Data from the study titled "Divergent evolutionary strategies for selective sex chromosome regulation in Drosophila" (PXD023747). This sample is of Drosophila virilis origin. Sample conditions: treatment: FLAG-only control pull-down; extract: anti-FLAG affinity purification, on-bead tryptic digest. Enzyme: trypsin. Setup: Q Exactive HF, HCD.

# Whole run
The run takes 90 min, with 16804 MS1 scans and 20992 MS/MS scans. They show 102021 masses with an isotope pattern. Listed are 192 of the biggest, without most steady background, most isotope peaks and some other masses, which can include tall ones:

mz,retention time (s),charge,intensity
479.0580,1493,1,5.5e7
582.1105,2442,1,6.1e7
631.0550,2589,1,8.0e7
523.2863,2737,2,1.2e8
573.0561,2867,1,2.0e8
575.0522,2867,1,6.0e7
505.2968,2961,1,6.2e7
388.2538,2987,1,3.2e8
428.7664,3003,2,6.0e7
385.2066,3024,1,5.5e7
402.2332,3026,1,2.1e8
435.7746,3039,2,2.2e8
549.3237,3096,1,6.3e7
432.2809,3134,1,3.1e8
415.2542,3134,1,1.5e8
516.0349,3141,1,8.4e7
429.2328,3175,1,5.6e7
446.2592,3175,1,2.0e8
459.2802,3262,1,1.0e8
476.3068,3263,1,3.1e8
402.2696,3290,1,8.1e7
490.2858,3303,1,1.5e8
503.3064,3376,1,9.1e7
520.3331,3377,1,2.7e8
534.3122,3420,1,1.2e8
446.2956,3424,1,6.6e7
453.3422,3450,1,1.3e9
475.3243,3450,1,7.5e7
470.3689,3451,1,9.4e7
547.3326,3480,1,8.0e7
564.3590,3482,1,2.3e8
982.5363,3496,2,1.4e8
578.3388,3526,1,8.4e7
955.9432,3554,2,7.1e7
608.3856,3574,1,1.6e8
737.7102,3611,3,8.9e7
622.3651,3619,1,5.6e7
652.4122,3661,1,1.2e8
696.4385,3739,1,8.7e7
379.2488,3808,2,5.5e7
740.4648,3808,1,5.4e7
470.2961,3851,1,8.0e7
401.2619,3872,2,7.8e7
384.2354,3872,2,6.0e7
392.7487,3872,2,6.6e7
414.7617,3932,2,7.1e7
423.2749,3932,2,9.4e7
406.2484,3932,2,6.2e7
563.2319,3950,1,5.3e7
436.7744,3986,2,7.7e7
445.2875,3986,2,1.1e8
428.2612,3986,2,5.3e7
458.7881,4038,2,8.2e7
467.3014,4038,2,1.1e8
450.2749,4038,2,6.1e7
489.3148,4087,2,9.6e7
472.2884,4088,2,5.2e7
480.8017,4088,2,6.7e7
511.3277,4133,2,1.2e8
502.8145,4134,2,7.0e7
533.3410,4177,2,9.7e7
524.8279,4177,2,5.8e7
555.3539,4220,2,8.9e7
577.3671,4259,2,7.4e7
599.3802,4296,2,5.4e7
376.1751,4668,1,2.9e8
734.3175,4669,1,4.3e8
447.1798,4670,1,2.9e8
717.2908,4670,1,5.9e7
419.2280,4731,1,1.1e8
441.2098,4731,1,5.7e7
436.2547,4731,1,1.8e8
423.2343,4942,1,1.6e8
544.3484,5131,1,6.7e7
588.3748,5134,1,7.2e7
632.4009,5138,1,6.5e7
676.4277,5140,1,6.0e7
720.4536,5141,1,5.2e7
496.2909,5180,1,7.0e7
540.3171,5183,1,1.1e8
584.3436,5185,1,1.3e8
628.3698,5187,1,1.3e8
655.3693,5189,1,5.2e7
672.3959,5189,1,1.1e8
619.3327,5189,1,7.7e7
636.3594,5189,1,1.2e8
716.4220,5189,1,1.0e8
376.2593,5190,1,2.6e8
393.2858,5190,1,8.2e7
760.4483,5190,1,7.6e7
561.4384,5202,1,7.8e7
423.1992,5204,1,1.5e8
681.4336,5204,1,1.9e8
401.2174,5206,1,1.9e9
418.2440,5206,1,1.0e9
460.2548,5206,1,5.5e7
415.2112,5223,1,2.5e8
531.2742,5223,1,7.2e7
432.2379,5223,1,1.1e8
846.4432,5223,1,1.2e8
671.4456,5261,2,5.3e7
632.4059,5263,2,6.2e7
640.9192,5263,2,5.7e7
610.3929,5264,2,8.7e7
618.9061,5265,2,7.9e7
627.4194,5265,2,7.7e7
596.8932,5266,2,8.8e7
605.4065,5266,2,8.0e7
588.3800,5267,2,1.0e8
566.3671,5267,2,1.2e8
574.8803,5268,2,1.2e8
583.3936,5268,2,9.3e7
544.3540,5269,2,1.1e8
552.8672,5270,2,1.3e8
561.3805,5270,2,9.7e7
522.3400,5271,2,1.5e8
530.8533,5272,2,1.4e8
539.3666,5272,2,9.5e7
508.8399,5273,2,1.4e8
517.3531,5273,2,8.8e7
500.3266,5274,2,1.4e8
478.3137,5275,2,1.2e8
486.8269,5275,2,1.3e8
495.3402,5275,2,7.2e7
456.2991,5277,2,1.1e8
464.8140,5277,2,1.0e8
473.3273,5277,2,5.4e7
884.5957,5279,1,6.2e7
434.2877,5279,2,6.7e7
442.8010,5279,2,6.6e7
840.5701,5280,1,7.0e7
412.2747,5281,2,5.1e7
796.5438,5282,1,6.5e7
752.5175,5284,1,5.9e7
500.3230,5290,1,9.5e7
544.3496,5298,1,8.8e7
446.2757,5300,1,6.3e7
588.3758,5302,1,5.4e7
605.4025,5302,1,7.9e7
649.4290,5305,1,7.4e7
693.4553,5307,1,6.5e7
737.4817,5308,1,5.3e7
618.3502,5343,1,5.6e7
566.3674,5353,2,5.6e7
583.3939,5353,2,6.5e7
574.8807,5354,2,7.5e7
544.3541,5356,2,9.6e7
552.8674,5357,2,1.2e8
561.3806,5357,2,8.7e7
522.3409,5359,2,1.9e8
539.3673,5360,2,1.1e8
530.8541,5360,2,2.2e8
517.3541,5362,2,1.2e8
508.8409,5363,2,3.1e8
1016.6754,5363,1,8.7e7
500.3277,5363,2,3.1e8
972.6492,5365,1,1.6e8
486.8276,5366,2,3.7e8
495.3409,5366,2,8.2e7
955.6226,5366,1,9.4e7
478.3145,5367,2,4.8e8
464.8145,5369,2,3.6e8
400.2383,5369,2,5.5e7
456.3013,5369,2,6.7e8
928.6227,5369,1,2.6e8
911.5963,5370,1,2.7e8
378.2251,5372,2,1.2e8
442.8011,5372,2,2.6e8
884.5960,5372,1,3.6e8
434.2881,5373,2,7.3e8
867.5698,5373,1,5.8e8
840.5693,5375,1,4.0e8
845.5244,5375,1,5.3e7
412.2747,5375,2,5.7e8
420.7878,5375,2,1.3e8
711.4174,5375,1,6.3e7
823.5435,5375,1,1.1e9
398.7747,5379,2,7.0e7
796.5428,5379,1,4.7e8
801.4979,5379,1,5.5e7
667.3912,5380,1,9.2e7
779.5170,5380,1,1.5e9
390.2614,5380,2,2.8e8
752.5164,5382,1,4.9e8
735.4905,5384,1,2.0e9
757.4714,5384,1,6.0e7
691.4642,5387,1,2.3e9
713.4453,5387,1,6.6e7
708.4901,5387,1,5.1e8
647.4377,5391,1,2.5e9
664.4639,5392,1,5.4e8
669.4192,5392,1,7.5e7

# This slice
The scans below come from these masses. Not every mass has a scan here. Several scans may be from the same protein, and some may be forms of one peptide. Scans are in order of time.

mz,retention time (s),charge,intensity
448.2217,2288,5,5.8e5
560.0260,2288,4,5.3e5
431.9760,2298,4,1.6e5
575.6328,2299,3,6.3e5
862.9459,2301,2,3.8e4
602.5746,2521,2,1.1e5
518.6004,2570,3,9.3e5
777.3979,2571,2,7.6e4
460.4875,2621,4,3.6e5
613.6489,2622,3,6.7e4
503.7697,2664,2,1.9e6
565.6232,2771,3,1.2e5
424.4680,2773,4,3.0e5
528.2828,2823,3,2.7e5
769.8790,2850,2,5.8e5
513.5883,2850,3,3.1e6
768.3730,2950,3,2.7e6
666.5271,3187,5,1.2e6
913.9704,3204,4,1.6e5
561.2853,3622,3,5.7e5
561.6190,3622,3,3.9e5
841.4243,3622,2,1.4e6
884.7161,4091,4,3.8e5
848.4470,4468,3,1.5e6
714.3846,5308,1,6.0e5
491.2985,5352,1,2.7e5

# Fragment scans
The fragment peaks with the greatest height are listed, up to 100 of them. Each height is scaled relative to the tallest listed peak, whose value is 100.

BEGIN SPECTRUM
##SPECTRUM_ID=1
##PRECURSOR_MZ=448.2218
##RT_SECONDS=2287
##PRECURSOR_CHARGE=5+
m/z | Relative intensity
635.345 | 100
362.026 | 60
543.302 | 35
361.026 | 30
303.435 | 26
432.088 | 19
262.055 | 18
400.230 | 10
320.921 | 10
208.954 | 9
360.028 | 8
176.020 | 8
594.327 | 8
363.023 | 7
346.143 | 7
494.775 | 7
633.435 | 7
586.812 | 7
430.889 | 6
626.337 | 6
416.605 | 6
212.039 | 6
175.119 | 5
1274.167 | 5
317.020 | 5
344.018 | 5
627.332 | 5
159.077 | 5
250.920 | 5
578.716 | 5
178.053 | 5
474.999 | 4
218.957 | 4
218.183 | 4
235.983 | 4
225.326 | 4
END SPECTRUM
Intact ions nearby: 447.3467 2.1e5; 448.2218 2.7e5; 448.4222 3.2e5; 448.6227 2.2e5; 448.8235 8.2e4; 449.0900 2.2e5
Matches: {"ASPADHSNSTPSPHRTPPPQR": 0.90}
Ion assignments: 159.077 is b2; 175.119 is y1; 400.230 is y3; 416.605 is y19^5; 494.775 is y8++; 543.302 is y9++; 586.812 is y10++; 626.337 is y11-H2O++; 635.345 is y11++

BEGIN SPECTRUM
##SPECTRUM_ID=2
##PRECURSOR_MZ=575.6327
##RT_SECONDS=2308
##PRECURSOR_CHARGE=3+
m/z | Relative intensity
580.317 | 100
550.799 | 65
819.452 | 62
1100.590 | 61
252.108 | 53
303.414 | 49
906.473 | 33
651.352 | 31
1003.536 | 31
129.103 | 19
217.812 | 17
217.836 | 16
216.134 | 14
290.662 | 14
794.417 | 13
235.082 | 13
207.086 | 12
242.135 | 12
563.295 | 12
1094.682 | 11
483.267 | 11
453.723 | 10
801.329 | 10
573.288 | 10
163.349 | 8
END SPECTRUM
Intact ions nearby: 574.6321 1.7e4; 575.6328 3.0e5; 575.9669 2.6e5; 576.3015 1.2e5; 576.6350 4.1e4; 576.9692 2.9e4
Matches: {"HNTGSKPPSPAAPPPNR": 0.99}
Ion assignments: 216.134 is internal SK; 235.082 is b2-NH3; 242.135 is y4++; 252.108 is b2; 290.662 is y5++; 453.723 is b9++; 483.267 is y4; 550.799 is y11++; 563.295 is y5-NH3; 573.288 is b12++; 580.317 is y5; 651.352 is y6; 794.417 is y16++; 819.452 is y8; 906.473 is y9; 1003.536 is y10; 1100.590 is y11

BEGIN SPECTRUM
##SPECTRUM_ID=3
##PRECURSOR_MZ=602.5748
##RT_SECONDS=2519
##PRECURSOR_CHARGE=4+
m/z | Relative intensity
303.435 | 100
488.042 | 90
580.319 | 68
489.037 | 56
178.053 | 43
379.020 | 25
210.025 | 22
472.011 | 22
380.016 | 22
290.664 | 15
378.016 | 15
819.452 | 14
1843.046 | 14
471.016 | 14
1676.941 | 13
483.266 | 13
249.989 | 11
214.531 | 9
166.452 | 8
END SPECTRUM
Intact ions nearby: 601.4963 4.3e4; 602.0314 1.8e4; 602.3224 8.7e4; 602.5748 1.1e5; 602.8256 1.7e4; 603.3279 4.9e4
Matches: {"QGVIQRHNTGSKPPSPAAPPPNR isolated at M+1": 0.60, "none of these": 0.40}
Ion assignments: 290.664 is y5++; 483.266 is y4; 580.319 is y5; 819.452 is b7

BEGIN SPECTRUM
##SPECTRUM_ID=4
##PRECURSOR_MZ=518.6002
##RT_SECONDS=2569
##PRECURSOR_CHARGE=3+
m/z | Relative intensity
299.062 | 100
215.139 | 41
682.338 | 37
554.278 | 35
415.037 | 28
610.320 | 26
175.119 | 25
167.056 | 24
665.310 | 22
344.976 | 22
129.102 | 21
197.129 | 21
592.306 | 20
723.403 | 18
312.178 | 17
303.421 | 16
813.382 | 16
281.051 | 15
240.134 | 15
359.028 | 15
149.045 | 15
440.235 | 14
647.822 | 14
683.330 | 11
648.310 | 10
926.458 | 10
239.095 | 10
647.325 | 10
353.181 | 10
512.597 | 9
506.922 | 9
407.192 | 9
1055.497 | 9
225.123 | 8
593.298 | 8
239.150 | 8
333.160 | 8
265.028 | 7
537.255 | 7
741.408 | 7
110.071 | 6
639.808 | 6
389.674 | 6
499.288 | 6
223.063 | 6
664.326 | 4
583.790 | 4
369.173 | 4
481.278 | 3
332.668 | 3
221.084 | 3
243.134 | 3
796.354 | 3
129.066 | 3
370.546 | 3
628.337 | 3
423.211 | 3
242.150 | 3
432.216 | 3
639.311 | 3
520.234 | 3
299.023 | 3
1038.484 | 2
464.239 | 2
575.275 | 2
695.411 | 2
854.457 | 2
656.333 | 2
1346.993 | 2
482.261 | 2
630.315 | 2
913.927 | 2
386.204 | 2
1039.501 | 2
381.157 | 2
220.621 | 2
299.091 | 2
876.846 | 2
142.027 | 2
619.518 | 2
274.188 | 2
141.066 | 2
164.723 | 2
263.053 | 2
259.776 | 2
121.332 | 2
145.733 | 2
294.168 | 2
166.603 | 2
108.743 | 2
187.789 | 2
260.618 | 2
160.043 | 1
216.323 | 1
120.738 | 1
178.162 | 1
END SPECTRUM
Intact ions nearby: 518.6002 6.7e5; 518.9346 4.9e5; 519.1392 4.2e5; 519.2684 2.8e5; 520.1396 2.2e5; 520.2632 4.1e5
Matches: {"ELQKEIMQNQHR": 0.99}
Ion assignments: 110.071 is immonium H; 175.119 is y1; 215.139 is a2; 220.621 is y3++; 225.123 is b2-H2O; 242.150 is internal LQ; 243.134 is b2; 294.168 is y2-H2O; 312.178 is y2; 333.160 is y5-NH3++; 353.181 is b3-H2O; 386.204 is internal QKE; 407.192 is y6++; 423.211 is y3-NH3; 440.235 is y3; 481.278 is b4-H2O; 482.261 is b4-NH3; 499.288 is b4; 512.597 is precursor-H2O+++; 537.255 is y4-NH3; 554.278 is y4; 583.790 is y9-NH3++; 592.306 is y9++; 610.320 is b5-H2O; 628.337 is b5; 647.325 is y10-H2O++; 647.822 is y10-NH3++; 656.333 is y10++; 665.310 is y5-NH3; 682.338 is y5; 723.403 is b6-H2O; 741.408 is b6; 796.354 is y6-NH3; 813.382 is y6; 926.458 is y7; 1038.484 is y8-NH3; 1055.497 is y8

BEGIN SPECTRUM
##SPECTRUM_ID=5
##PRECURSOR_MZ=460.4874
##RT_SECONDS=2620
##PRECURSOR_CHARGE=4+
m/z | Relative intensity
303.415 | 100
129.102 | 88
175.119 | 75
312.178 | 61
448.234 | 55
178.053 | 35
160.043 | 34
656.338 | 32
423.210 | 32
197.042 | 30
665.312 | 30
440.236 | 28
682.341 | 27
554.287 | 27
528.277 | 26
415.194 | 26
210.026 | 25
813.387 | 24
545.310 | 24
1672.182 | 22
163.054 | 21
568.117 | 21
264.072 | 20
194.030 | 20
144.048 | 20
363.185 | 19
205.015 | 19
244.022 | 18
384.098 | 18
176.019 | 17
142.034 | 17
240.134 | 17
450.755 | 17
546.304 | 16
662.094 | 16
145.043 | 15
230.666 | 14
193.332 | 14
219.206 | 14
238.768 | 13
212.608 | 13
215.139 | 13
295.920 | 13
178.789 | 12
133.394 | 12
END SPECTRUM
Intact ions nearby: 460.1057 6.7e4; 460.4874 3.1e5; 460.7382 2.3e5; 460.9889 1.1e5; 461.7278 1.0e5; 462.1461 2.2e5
Against scan 4, this peptide measures about 285.14 Da heavier. The peaks in common include that scan's y1, y2, y3, y4, y5 and y6. Shifted by that mass: scan 4's b2 to 528.277 (b4 here).
Matches: {"ERELQKEIMQNQHR": 0.99}
Ion assignments: 175.119 is y1; 312.178 is y2; 415.194 is b3; 423.210 is y3-NH3; 440.236 is y3; 448.234 is b7-H2O++; 528.277 is b4; 554.287 is y4; 656.338 is b5; 665.312 is y5-NH3; 682.341 is y5; 813.387 is y6

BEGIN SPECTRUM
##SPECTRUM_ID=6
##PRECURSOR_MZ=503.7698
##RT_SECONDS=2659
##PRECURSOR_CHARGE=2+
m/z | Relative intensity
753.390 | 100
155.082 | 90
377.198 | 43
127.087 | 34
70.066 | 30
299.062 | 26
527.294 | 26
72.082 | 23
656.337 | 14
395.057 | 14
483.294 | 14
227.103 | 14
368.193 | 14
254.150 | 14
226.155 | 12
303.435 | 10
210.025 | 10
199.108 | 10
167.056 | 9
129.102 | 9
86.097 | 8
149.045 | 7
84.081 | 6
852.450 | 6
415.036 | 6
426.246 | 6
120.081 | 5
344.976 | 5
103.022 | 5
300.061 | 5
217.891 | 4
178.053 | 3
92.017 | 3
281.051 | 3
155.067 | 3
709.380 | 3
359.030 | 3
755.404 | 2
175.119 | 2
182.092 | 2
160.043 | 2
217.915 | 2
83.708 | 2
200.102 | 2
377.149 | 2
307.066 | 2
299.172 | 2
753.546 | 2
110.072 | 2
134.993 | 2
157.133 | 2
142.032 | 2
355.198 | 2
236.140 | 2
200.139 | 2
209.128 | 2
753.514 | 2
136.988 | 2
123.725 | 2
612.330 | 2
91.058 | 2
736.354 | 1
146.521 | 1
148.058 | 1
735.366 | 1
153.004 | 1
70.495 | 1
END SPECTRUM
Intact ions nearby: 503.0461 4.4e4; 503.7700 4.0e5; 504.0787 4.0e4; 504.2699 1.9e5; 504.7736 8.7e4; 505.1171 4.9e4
Matches: {"GPVPETGPPR": 0.99}
Ion assignments: 70.066 is immonium P; 72.082 is immonium V; 127.087 is a2; 155.082 is b2; 175.119 is y1; 199.108 is internal PE-CO; 226.155 is a3; 227.103 is internal PE; 236.140 is b3-H2O; 254.150 is b3; 368.193 is y7-H2O++; 377.198 is y7++; 426.246 is y4; 527.294 is y5; 656.337 is y6; 735.366 is b8; 753.390 is y7; 852.450 is y8

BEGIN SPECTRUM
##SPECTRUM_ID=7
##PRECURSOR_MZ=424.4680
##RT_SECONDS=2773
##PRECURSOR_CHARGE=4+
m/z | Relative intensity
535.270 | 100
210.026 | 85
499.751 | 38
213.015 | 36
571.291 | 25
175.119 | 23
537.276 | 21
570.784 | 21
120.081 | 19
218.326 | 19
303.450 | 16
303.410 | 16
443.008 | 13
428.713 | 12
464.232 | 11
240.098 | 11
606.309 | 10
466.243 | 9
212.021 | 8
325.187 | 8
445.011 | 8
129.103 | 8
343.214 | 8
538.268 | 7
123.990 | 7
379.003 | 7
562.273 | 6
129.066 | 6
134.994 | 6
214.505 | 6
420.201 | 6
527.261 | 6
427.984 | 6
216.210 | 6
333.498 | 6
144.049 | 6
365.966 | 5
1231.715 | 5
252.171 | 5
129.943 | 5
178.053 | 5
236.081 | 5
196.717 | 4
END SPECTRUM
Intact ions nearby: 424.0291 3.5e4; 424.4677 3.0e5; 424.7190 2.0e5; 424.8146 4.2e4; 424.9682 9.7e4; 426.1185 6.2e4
Matches: {"QQLNAAAAAHEMQRR": 0.99}
Ion assignments: 175.119 is y1; 240.098 is b2-NH3; 420.201 is y6-NH3++; 428.713 is y6++; 464.232 is y7++; 466.243 is b4-H2O; 499.751 is y8++; 535.270 is y9++; 537.276 is b5-H2O; 538.268 is b5-NH3; 562.273 is y10-NH3++; 570.784 is y10++; 606.309 is y11++

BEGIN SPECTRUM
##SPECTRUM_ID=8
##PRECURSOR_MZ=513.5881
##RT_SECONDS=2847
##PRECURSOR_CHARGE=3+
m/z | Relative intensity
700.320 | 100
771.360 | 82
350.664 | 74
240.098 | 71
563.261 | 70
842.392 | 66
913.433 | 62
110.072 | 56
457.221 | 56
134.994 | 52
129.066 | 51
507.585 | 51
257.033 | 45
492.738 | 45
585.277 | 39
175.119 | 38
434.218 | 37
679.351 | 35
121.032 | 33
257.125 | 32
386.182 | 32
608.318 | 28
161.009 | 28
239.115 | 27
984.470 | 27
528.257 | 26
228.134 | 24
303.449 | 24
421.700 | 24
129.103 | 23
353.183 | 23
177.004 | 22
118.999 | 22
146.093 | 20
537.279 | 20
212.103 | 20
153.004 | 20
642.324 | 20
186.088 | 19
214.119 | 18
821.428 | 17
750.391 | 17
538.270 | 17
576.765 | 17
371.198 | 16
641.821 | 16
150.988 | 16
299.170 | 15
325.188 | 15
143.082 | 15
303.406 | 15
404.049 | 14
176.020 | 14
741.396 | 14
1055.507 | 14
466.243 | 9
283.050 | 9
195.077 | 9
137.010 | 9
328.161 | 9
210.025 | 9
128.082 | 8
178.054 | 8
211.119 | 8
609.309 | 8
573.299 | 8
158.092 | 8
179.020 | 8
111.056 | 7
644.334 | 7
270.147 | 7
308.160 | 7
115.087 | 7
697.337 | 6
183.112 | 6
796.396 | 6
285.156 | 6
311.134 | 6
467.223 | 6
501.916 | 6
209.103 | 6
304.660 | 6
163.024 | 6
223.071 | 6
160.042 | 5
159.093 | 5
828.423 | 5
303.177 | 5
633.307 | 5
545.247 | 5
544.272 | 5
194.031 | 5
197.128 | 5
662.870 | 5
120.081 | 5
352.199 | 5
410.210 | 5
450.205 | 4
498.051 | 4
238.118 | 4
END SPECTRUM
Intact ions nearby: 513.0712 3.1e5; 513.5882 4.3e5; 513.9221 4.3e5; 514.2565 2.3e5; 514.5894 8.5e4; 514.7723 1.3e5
Against scan 7, this peptide measures about 156.10 Da lighter. Recurring here: that scan's y1. Shifted by that mass, divided by the ion's charge: scan 7's y6++ to 350.664 (y5++ here), y7++ to 386.182 (y6++ here), y8++ to 421.700 (y7++ here), y9++ to 457.221 (y8++ here), y10++ to 492.738 (y9++ here).
Matches: {"QQLNAAAAAHEMQR": 0.99}
Ion assignments: 110.072 is immonium H; 115.087 is internal AA-CO; 143.082 is internal AA; 158.092 is y1-NH3; 175.119 is y1; 186.088 is internal NA; 209.103 is internal AH; 214.119 is internal AAA; 228.134 is internal LN; 239.115 is b2-H2O; 240.098 is b2-NH3; 257.125 is b2; 285.156 is internal AAAA; 299.170 is internal LNA; 303.177 is y2; 328.161 is internal NAAA; 350.664 is y5++; 352.199 is b3-H2O; 353.183 is b3-NH3; 386.182 is y6++; 421.700 is y7++; 434.218 is y3; 457.221 is y8++; 466.243 is b4-H2O; 467.223 is b4-NH3; 492.738 is y9++; 507.585 is precursor-H2O+++; 528.257 is y10++; 537.279 is b5-H2O; 544.272 is b11-H2O++; 545.247 is y4-H2O; 563.261 is y4; 576.765 is y11-NH3++; 585.277 is y11++; 608.318 is b6-H2O; 633.307 is y12-NH3++; 641.821 is y12++; 642.324 is y12++ M+1; 679.351 is b7-H2O; 697.337 is y13-NH3++; 700.320 is y5; 750.391 is b8-H2O; 771.360 is y6; 821.428 is b9-H2O; 842.392 is y7; 913.433 is y8; 984.470 is y9; 1055.507 is y10

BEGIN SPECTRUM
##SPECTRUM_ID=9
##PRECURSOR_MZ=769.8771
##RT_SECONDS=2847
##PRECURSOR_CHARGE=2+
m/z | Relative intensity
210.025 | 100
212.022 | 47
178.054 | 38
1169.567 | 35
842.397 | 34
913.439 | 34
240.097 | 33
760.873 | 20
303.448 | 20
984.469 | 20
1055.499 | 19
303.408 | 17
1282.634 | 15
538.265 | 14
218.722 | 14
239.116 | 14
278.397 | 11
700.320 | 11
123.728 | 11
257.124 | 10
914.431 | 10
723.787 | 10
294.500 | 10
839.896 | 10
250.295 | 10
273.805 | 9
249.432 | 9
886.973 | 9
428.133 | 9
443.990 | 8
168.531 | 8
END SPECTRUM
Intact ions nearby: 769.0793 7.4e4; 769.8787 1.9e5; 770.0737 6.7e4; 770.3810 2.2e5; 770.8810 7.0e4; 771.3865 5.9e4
Same neutral mass as scan 8, in a different charge state and at about the same time. The peaks in common include scan 8's b2, y5, y7, y8, y9 and y10.
Matches: {"QQLNAAAAAHEMQR": 0.99}
Ion assignments: 239.116 is b2-H2O; 240.097 is b2-NH3; 257.124 is b2; 538.265 is b5-NH3; 700.320 is y5; 760.873 is precursor-H2O++; 842.397 is y7; 913.439 is y8; 984.469 is y9; 1055.499 is y10; 1169.567 is y11; 1282.634 is y12

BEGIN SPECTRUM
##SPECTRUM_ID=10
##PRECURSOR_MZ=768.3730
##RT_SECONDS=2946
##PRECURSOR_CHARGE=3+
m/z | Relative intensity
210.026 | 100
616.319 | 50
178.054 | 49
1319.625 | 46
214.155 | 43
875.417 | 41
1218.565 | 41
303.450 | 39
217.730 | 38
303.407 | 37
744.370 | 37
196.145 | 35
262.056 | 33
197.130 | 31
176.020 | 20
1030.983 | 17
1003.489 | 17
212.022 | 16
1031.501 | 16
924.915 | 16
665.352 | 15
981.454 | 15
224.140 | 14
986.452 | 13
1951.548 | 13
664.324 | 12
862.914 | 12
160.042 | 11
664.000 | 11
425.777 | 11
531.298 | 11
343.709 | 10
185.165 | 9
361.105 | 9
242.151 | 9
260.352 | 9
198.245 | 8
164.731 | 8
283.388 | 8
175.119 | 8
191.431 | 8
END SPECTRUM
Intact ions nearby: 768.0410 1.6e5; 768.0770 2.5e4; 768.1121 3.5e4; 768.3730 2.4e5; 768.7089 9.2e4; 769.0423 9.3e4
Matches: {"QIVINDYHTSQQMQGQQQR isolated at M+1": 0.99}
Ion assignments: 175.119 is y1; 214.155 is a2; 224.140 is b2-H2O; 242.151 is b2; 616.319 is y5; 665.352 is b6-H2O; 744.370 is y6; 875.417 is y7; 924.915 is y15++; 981.454 is y16++; 986.452 is y8-NH3; 1003.489 is y8; 1030.983 is y17++; 1218.565 is y10; 1319.625 is y11

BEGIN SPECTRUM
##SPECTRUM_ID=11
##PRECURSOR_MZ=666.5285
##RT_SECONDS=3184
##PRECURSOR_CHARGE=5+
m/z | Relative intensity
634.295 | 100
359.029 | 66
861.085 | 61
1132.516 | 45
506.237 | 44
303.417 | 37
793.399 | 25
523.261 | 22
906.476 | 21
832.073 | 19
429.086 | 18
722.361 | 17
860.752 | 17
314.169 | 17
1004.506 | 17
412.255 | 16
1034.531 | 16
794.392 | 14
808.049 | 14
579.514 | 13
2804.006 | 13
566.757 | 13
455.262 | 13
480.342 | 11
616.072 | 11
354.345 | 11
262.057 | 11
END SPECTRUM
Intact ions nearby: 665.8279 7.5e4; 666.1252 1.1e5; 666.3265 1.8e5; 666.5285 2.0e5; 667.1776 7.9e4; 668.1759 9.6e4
Matches: {"YRADQISANYHHQMAAAVHQQLAQQQYR isolated at M+2": 0.90}
Ion assignments: 506.237 is b4; 634.295 is b5; 722.361 is y5; 793.399 is y6; 808.049 is y20+++; 860.752 is y22+++; 861.085 is y22+++ M+1; 906.476 is y7; 1004.506 is y17++; 1034.531 is y8

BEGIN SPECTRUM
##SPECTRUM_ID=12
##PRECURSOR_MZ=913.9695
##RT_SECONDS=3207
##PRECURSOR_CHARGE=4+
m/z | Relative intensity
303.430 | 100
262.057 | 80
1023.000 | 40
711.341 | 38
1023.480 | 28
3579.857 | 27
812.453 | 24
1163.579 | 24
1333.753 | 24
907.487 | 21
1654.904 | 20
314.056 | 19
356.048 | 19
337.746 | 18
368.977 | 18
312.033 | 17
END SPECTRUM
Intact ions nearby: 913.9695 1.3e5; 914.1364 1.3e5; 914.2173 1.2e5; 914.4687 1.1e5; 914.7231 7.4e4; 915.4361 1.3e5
Matches: {"GGSITHGTPTNSAQQQQQQQQIIVHATPSSLPSPK isolated at M+1": 0.55, "none of these": 0.45}
Ion assignments: 711.341 is b8; 812.453 is y8; 907.487 is y17-NH3++; 1023.480 is b11; 1333.753 is y13

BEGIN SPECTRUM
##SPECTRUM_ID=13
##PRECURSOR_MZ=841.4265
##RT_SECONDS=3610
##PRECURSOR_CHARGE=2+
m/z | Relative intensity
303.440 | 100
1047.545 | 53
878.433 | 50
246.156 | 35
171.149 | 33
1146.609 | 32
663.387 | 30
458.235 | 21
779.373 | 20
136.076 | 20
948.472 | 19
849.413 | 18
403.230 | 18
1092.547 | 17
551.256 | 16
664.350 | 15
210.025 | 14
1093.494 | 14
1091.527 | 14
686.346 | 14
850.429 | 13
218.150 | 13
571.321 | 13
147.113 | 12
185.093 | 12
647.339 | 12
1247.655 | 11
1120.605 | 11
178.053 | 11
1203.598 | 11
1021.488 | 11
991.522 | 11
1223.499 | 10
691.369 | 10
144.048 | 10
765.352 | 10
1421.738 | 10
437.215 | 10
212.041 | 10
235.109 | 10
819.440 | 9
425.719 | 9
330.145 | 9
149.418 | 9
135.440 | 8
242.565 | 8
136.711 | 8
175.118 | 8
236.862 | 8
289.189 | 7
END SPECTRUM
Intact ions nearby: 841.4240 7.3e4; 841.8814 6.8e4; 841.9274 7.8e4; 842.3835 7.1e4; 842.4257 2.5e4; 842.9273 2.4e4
Matches: {"SPYSTVVEQASALSSR": 0.99}
Ion assignments: 136.076 is immonium Y; 175.118 is y1; 185.093 is b2; 330.145 is b3-H2O; 647.339 is internal PYSTVV; 691.369 is y7; 819.440 is y8; 948.472 is y9; 1047.545 is y10; 1146.609 is y11; 1247.655 is y12

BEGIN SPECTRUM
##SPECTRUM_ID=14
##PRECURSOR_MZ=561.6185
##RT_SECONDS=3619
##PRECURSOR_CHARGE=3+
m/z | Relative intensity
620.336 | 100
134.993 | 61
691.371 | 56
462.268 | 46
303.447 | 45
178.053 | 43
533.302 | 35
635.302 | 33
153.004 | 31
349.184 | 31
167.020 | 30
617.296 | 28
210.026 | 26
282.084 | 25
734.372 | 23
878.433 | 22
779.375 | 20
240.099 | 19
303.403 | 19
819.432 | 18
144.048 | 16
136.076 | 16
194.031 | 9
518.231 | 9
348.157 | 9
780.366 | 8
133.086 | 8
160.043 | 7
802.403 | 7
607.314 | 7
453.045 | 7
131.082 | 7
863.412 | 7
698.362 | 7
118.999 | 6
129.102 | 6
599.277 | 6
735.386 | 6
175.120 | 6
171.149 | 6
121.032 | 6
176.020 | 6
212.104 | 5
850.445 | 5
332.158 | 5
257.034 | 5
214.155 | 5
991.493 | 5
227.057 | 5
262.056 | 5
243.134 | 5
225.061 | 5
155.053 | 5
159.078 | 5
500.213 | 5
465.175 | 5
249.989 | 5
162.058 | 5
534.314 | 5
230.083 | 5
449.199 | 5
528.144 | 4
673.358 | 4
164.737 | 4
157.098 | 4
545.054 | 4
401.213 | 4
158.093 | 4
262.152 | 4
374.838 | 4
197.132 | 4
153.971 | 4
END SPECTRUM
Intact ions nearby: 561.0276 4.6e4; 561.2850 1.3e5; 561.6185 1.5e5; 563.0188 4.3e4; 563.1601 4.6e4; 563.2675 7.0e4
Matches: {"SPYSTVVEQASALSSR isolated at M+1": 0.99}
Ion assignments: 131.082 is internal AS-CO; 136.076 is immonium Y; 157.098 is a2; 158.093 is y1-NH3; 159.078 is internal AS; 175.120 is y1; 262.152 is y2; 332.158 is y3-NH3; 348.157 is b3; 349.184 is y3; 401.213 is y8-H2O++; 462.268 is y4; 518.231 is b5-H2O; 533.302 is y5; 617.296 is b6-H2O; 620.336 is y6; 635.302 is b6; 673.358 is y7-H2O; 691.371 is y7; 734.372 is b7; 802.403 is y8-NH3; 819.432 is y8; 863.412 is b8; 991.493 is b9

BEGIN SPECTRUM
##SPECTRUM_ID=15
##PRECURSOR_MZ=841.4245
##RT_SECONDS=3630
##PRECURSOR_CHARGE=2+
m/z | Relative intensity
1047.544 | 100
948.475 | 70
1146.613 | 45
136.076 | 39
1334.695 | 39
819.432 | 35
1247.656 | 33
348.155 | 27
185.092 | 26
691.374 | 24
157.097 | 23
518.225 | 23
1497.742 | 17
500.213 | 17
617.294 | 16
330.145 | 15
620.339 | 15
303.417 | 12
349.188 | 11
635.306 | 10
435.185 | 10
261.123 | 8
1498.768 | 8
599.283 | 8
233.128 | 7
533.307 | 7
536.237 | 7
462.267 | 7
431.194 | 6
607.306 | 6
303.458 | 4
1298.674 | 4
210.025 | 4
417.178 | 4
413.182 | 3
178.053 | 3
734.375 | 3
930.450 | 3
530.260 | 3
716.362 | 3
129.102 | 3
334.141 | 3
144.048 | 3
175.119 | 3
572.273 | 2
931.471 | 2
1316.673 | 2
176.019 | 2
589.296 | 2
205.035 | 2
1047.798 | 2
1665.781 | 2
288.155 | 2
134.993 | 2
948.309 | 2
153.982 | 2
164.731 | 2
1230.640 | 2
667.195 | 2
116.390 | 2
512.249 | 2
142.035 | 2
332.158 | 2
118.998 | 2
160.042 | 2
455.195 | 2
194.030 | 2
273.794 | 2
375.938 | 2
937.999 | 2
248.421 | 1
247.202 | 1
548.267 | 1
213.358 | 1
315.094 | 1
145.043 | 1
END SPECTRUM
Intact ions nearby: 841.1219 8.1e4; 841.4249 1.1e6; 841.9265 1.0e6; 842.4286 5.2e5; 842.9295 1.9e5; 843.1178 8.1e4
Same precursor as scan 13 and at about the same time. Recurring here: scan 13's b2, y1, y7, y8, y9, y10, y11 and y12.
Matches: {"SPYSTVVEQASALSSR": 0.99}
Ion assignments: 136.076 is immonium Y; 157.097 is a2; 175.119 is y1; 185.092 is b2; 233.128 is internal PY-CO; 261.123 is internal PY; 288.155 is internal STV; 330.145 is b3-H2O; 332.158 is y3-NH3; 348.155 is b3; 349.188 is y3; 417.178 is b4-H2O; 435.185 is b4; 462.267 is y4; 518.225 is b5-H2O; 533.307 is y5; 536.237 is b5; 607.306 is a6; 617.294 is b6-H2O; 620.339 is y6; 635.306 is b6; 691.374 is y7; 716.362 is b7-H2O; 734.375 is b7; 819.432 is y8; 948.475 is y9; 1047.544 is y10; 1146.613 is y11; 1230.640 is y12-NH3; 1247.656 is y12; 1316.673 is y13-H2O; 1334.695 is y13; 1497.742 is y14

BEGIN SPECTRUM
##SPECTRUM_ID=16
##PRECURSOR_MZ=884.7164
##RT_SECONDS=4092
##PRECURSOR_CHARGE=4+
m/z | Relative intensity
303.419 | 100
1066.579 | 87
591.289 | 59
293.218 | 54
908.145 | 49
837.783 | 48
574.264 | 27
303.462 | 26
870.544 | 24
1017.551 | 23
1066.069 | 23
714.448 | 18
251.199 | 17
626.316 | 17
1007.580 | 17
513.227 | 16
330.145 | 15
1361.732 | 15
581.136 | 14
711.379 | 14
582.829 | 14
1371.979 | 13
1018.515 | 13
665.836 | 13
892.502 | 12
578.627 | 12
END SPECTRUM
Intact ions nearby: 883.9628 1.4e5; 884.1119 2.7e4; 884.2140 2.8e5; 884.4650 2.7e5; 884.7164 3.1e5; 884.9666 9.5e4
Matches: {"SEAGPALSVPGGPPNAPSYLMYQQLHGVGVGVGVVK isolated at M+3": 0.60, "none of these": 0.40}
Ion assignments: 513.227 is b6; 626.316 is b7; 714.448 is y8; 870.544 is y10; 892.502 is y17++; 1007.580 is y11; 1017.551 is y19++; 1066.069 is y20++; 1066.579 is y20++ M+1

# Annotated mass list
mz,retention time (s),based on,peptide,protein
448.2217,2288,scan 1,ASPADHSNSTPSPHRTPPPQR,SANT domain-containing protein (A0A0Q9W733)
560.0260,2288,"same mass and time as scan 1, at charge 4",ASPADHSNSTPSPHRTPPPQR,SANT domain-containing protein (A0A0Q9W733)
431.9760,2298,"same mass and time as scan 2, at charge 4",HNTGSKPPSPAAPPPNR,SANT domain-containing protein (A0A0Q9W733)
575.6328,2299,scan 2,HNTGSKPPSPAAPPPNR,SANT domain-containing protein (A0A0Q9W733)
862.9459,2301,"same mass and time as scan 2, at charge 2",HNTGSKPPSPAAPPPNR,SANT domain-containing protein (A0A0Q9W733)
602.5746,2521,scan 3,QGVIQRHNTGSKPPSPAAPPPNR isolated at M+1 (uncertain),"SANT domain-containing protein (A0A0Q9W733), if the peptide is right"
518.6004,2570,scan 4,ELQKEIMQNQHR,SANT domain-containing protein (A0A0Q9W733)
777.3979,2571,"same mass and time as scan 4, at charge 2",ELQKEIMQNQHR,SANT domain-containing protein (A0A0Q9W733)
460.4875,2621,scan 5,ERELQKEIMQNQHR,SANT domain-containing protein (A0A0Q9W733)
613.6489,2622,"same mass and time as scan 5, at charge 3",ERELQKEIMQNQHR,SANT domain-containing protein (A0A0Q9W733)
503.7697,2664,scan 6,GPVPETGPPR,SANT domain-containing protein (A0A0Q9W733)
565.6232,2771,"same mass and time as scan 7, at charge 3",QQLNAAAAAHEMQRR,SANT domain-containing protein (A0A0Q9W733)
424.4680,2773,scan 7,QQLNAAAAAHEMQRR,SANT domain-containing protein (A0A0Q9W733)
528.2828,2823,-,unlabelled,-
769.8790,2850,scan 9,QQLNAAAAAHEMQR,SANT domain-containing protein (A0A0Q9W733)
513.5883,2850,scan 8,QQLNAAAAAHEMQR,SANT domain-containing protein (A0A0Q9W733)
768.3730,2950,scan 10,QIVINDYHTSQQMQGQQQR isolated at M+1,SANT domain-containing protein (A0A0Q9W733)
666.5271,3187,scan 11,YRADQISANYHHQMAAAVHQQLAQQQYR isolated at M+2,SANT domain-containing protein (A0A0Q9W733)
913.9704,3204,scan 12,GGSITHGTPTNSAQQQQQQQQIIVHATPSSLPSPK isolated at M+1 (uncertain),"SANT domain-containing protein (A0A0Q9W733), if the peptide is right"
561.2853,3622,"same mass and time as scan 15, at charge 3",SPYSTVVEQASALSSR,SANT domain-containing protein (A0A0Q9W733)
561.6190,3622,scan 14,SPYSTVVEQASALSSR isolated at M+1,SANT domain-containing protein (A0A0Q9W733)
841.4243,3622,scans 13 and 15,SPYSTVVEQASALSSR,SANT domain-containing protein (A0A0Q9W733)
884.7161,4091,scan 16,SEAGPALSVPGGPPNAPSYLMYQQLHGVGVGVGVVK isolated at M+3 (uncertain),"SANT domain-containing protein (A0A0Q9W733), if the peptide is right"
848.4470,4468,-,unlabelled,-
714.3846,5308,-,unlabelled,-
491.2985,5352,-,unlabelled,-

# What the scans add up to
- Scans 1, 2, 4, 5, 6, 7, 8, 9, 10, 11, 13, 14 and 15: 10 peptides of SANT domain-containing protein (Dvir\GJ16605, A0A0Q9W733). These scans cover residues 1994-2028, 2082-2102, 2109-2125, 2206-2248, 2266-2279 and 2339-2348 of its 2899 residues. Scans 3, 12 and 16 may belong here too.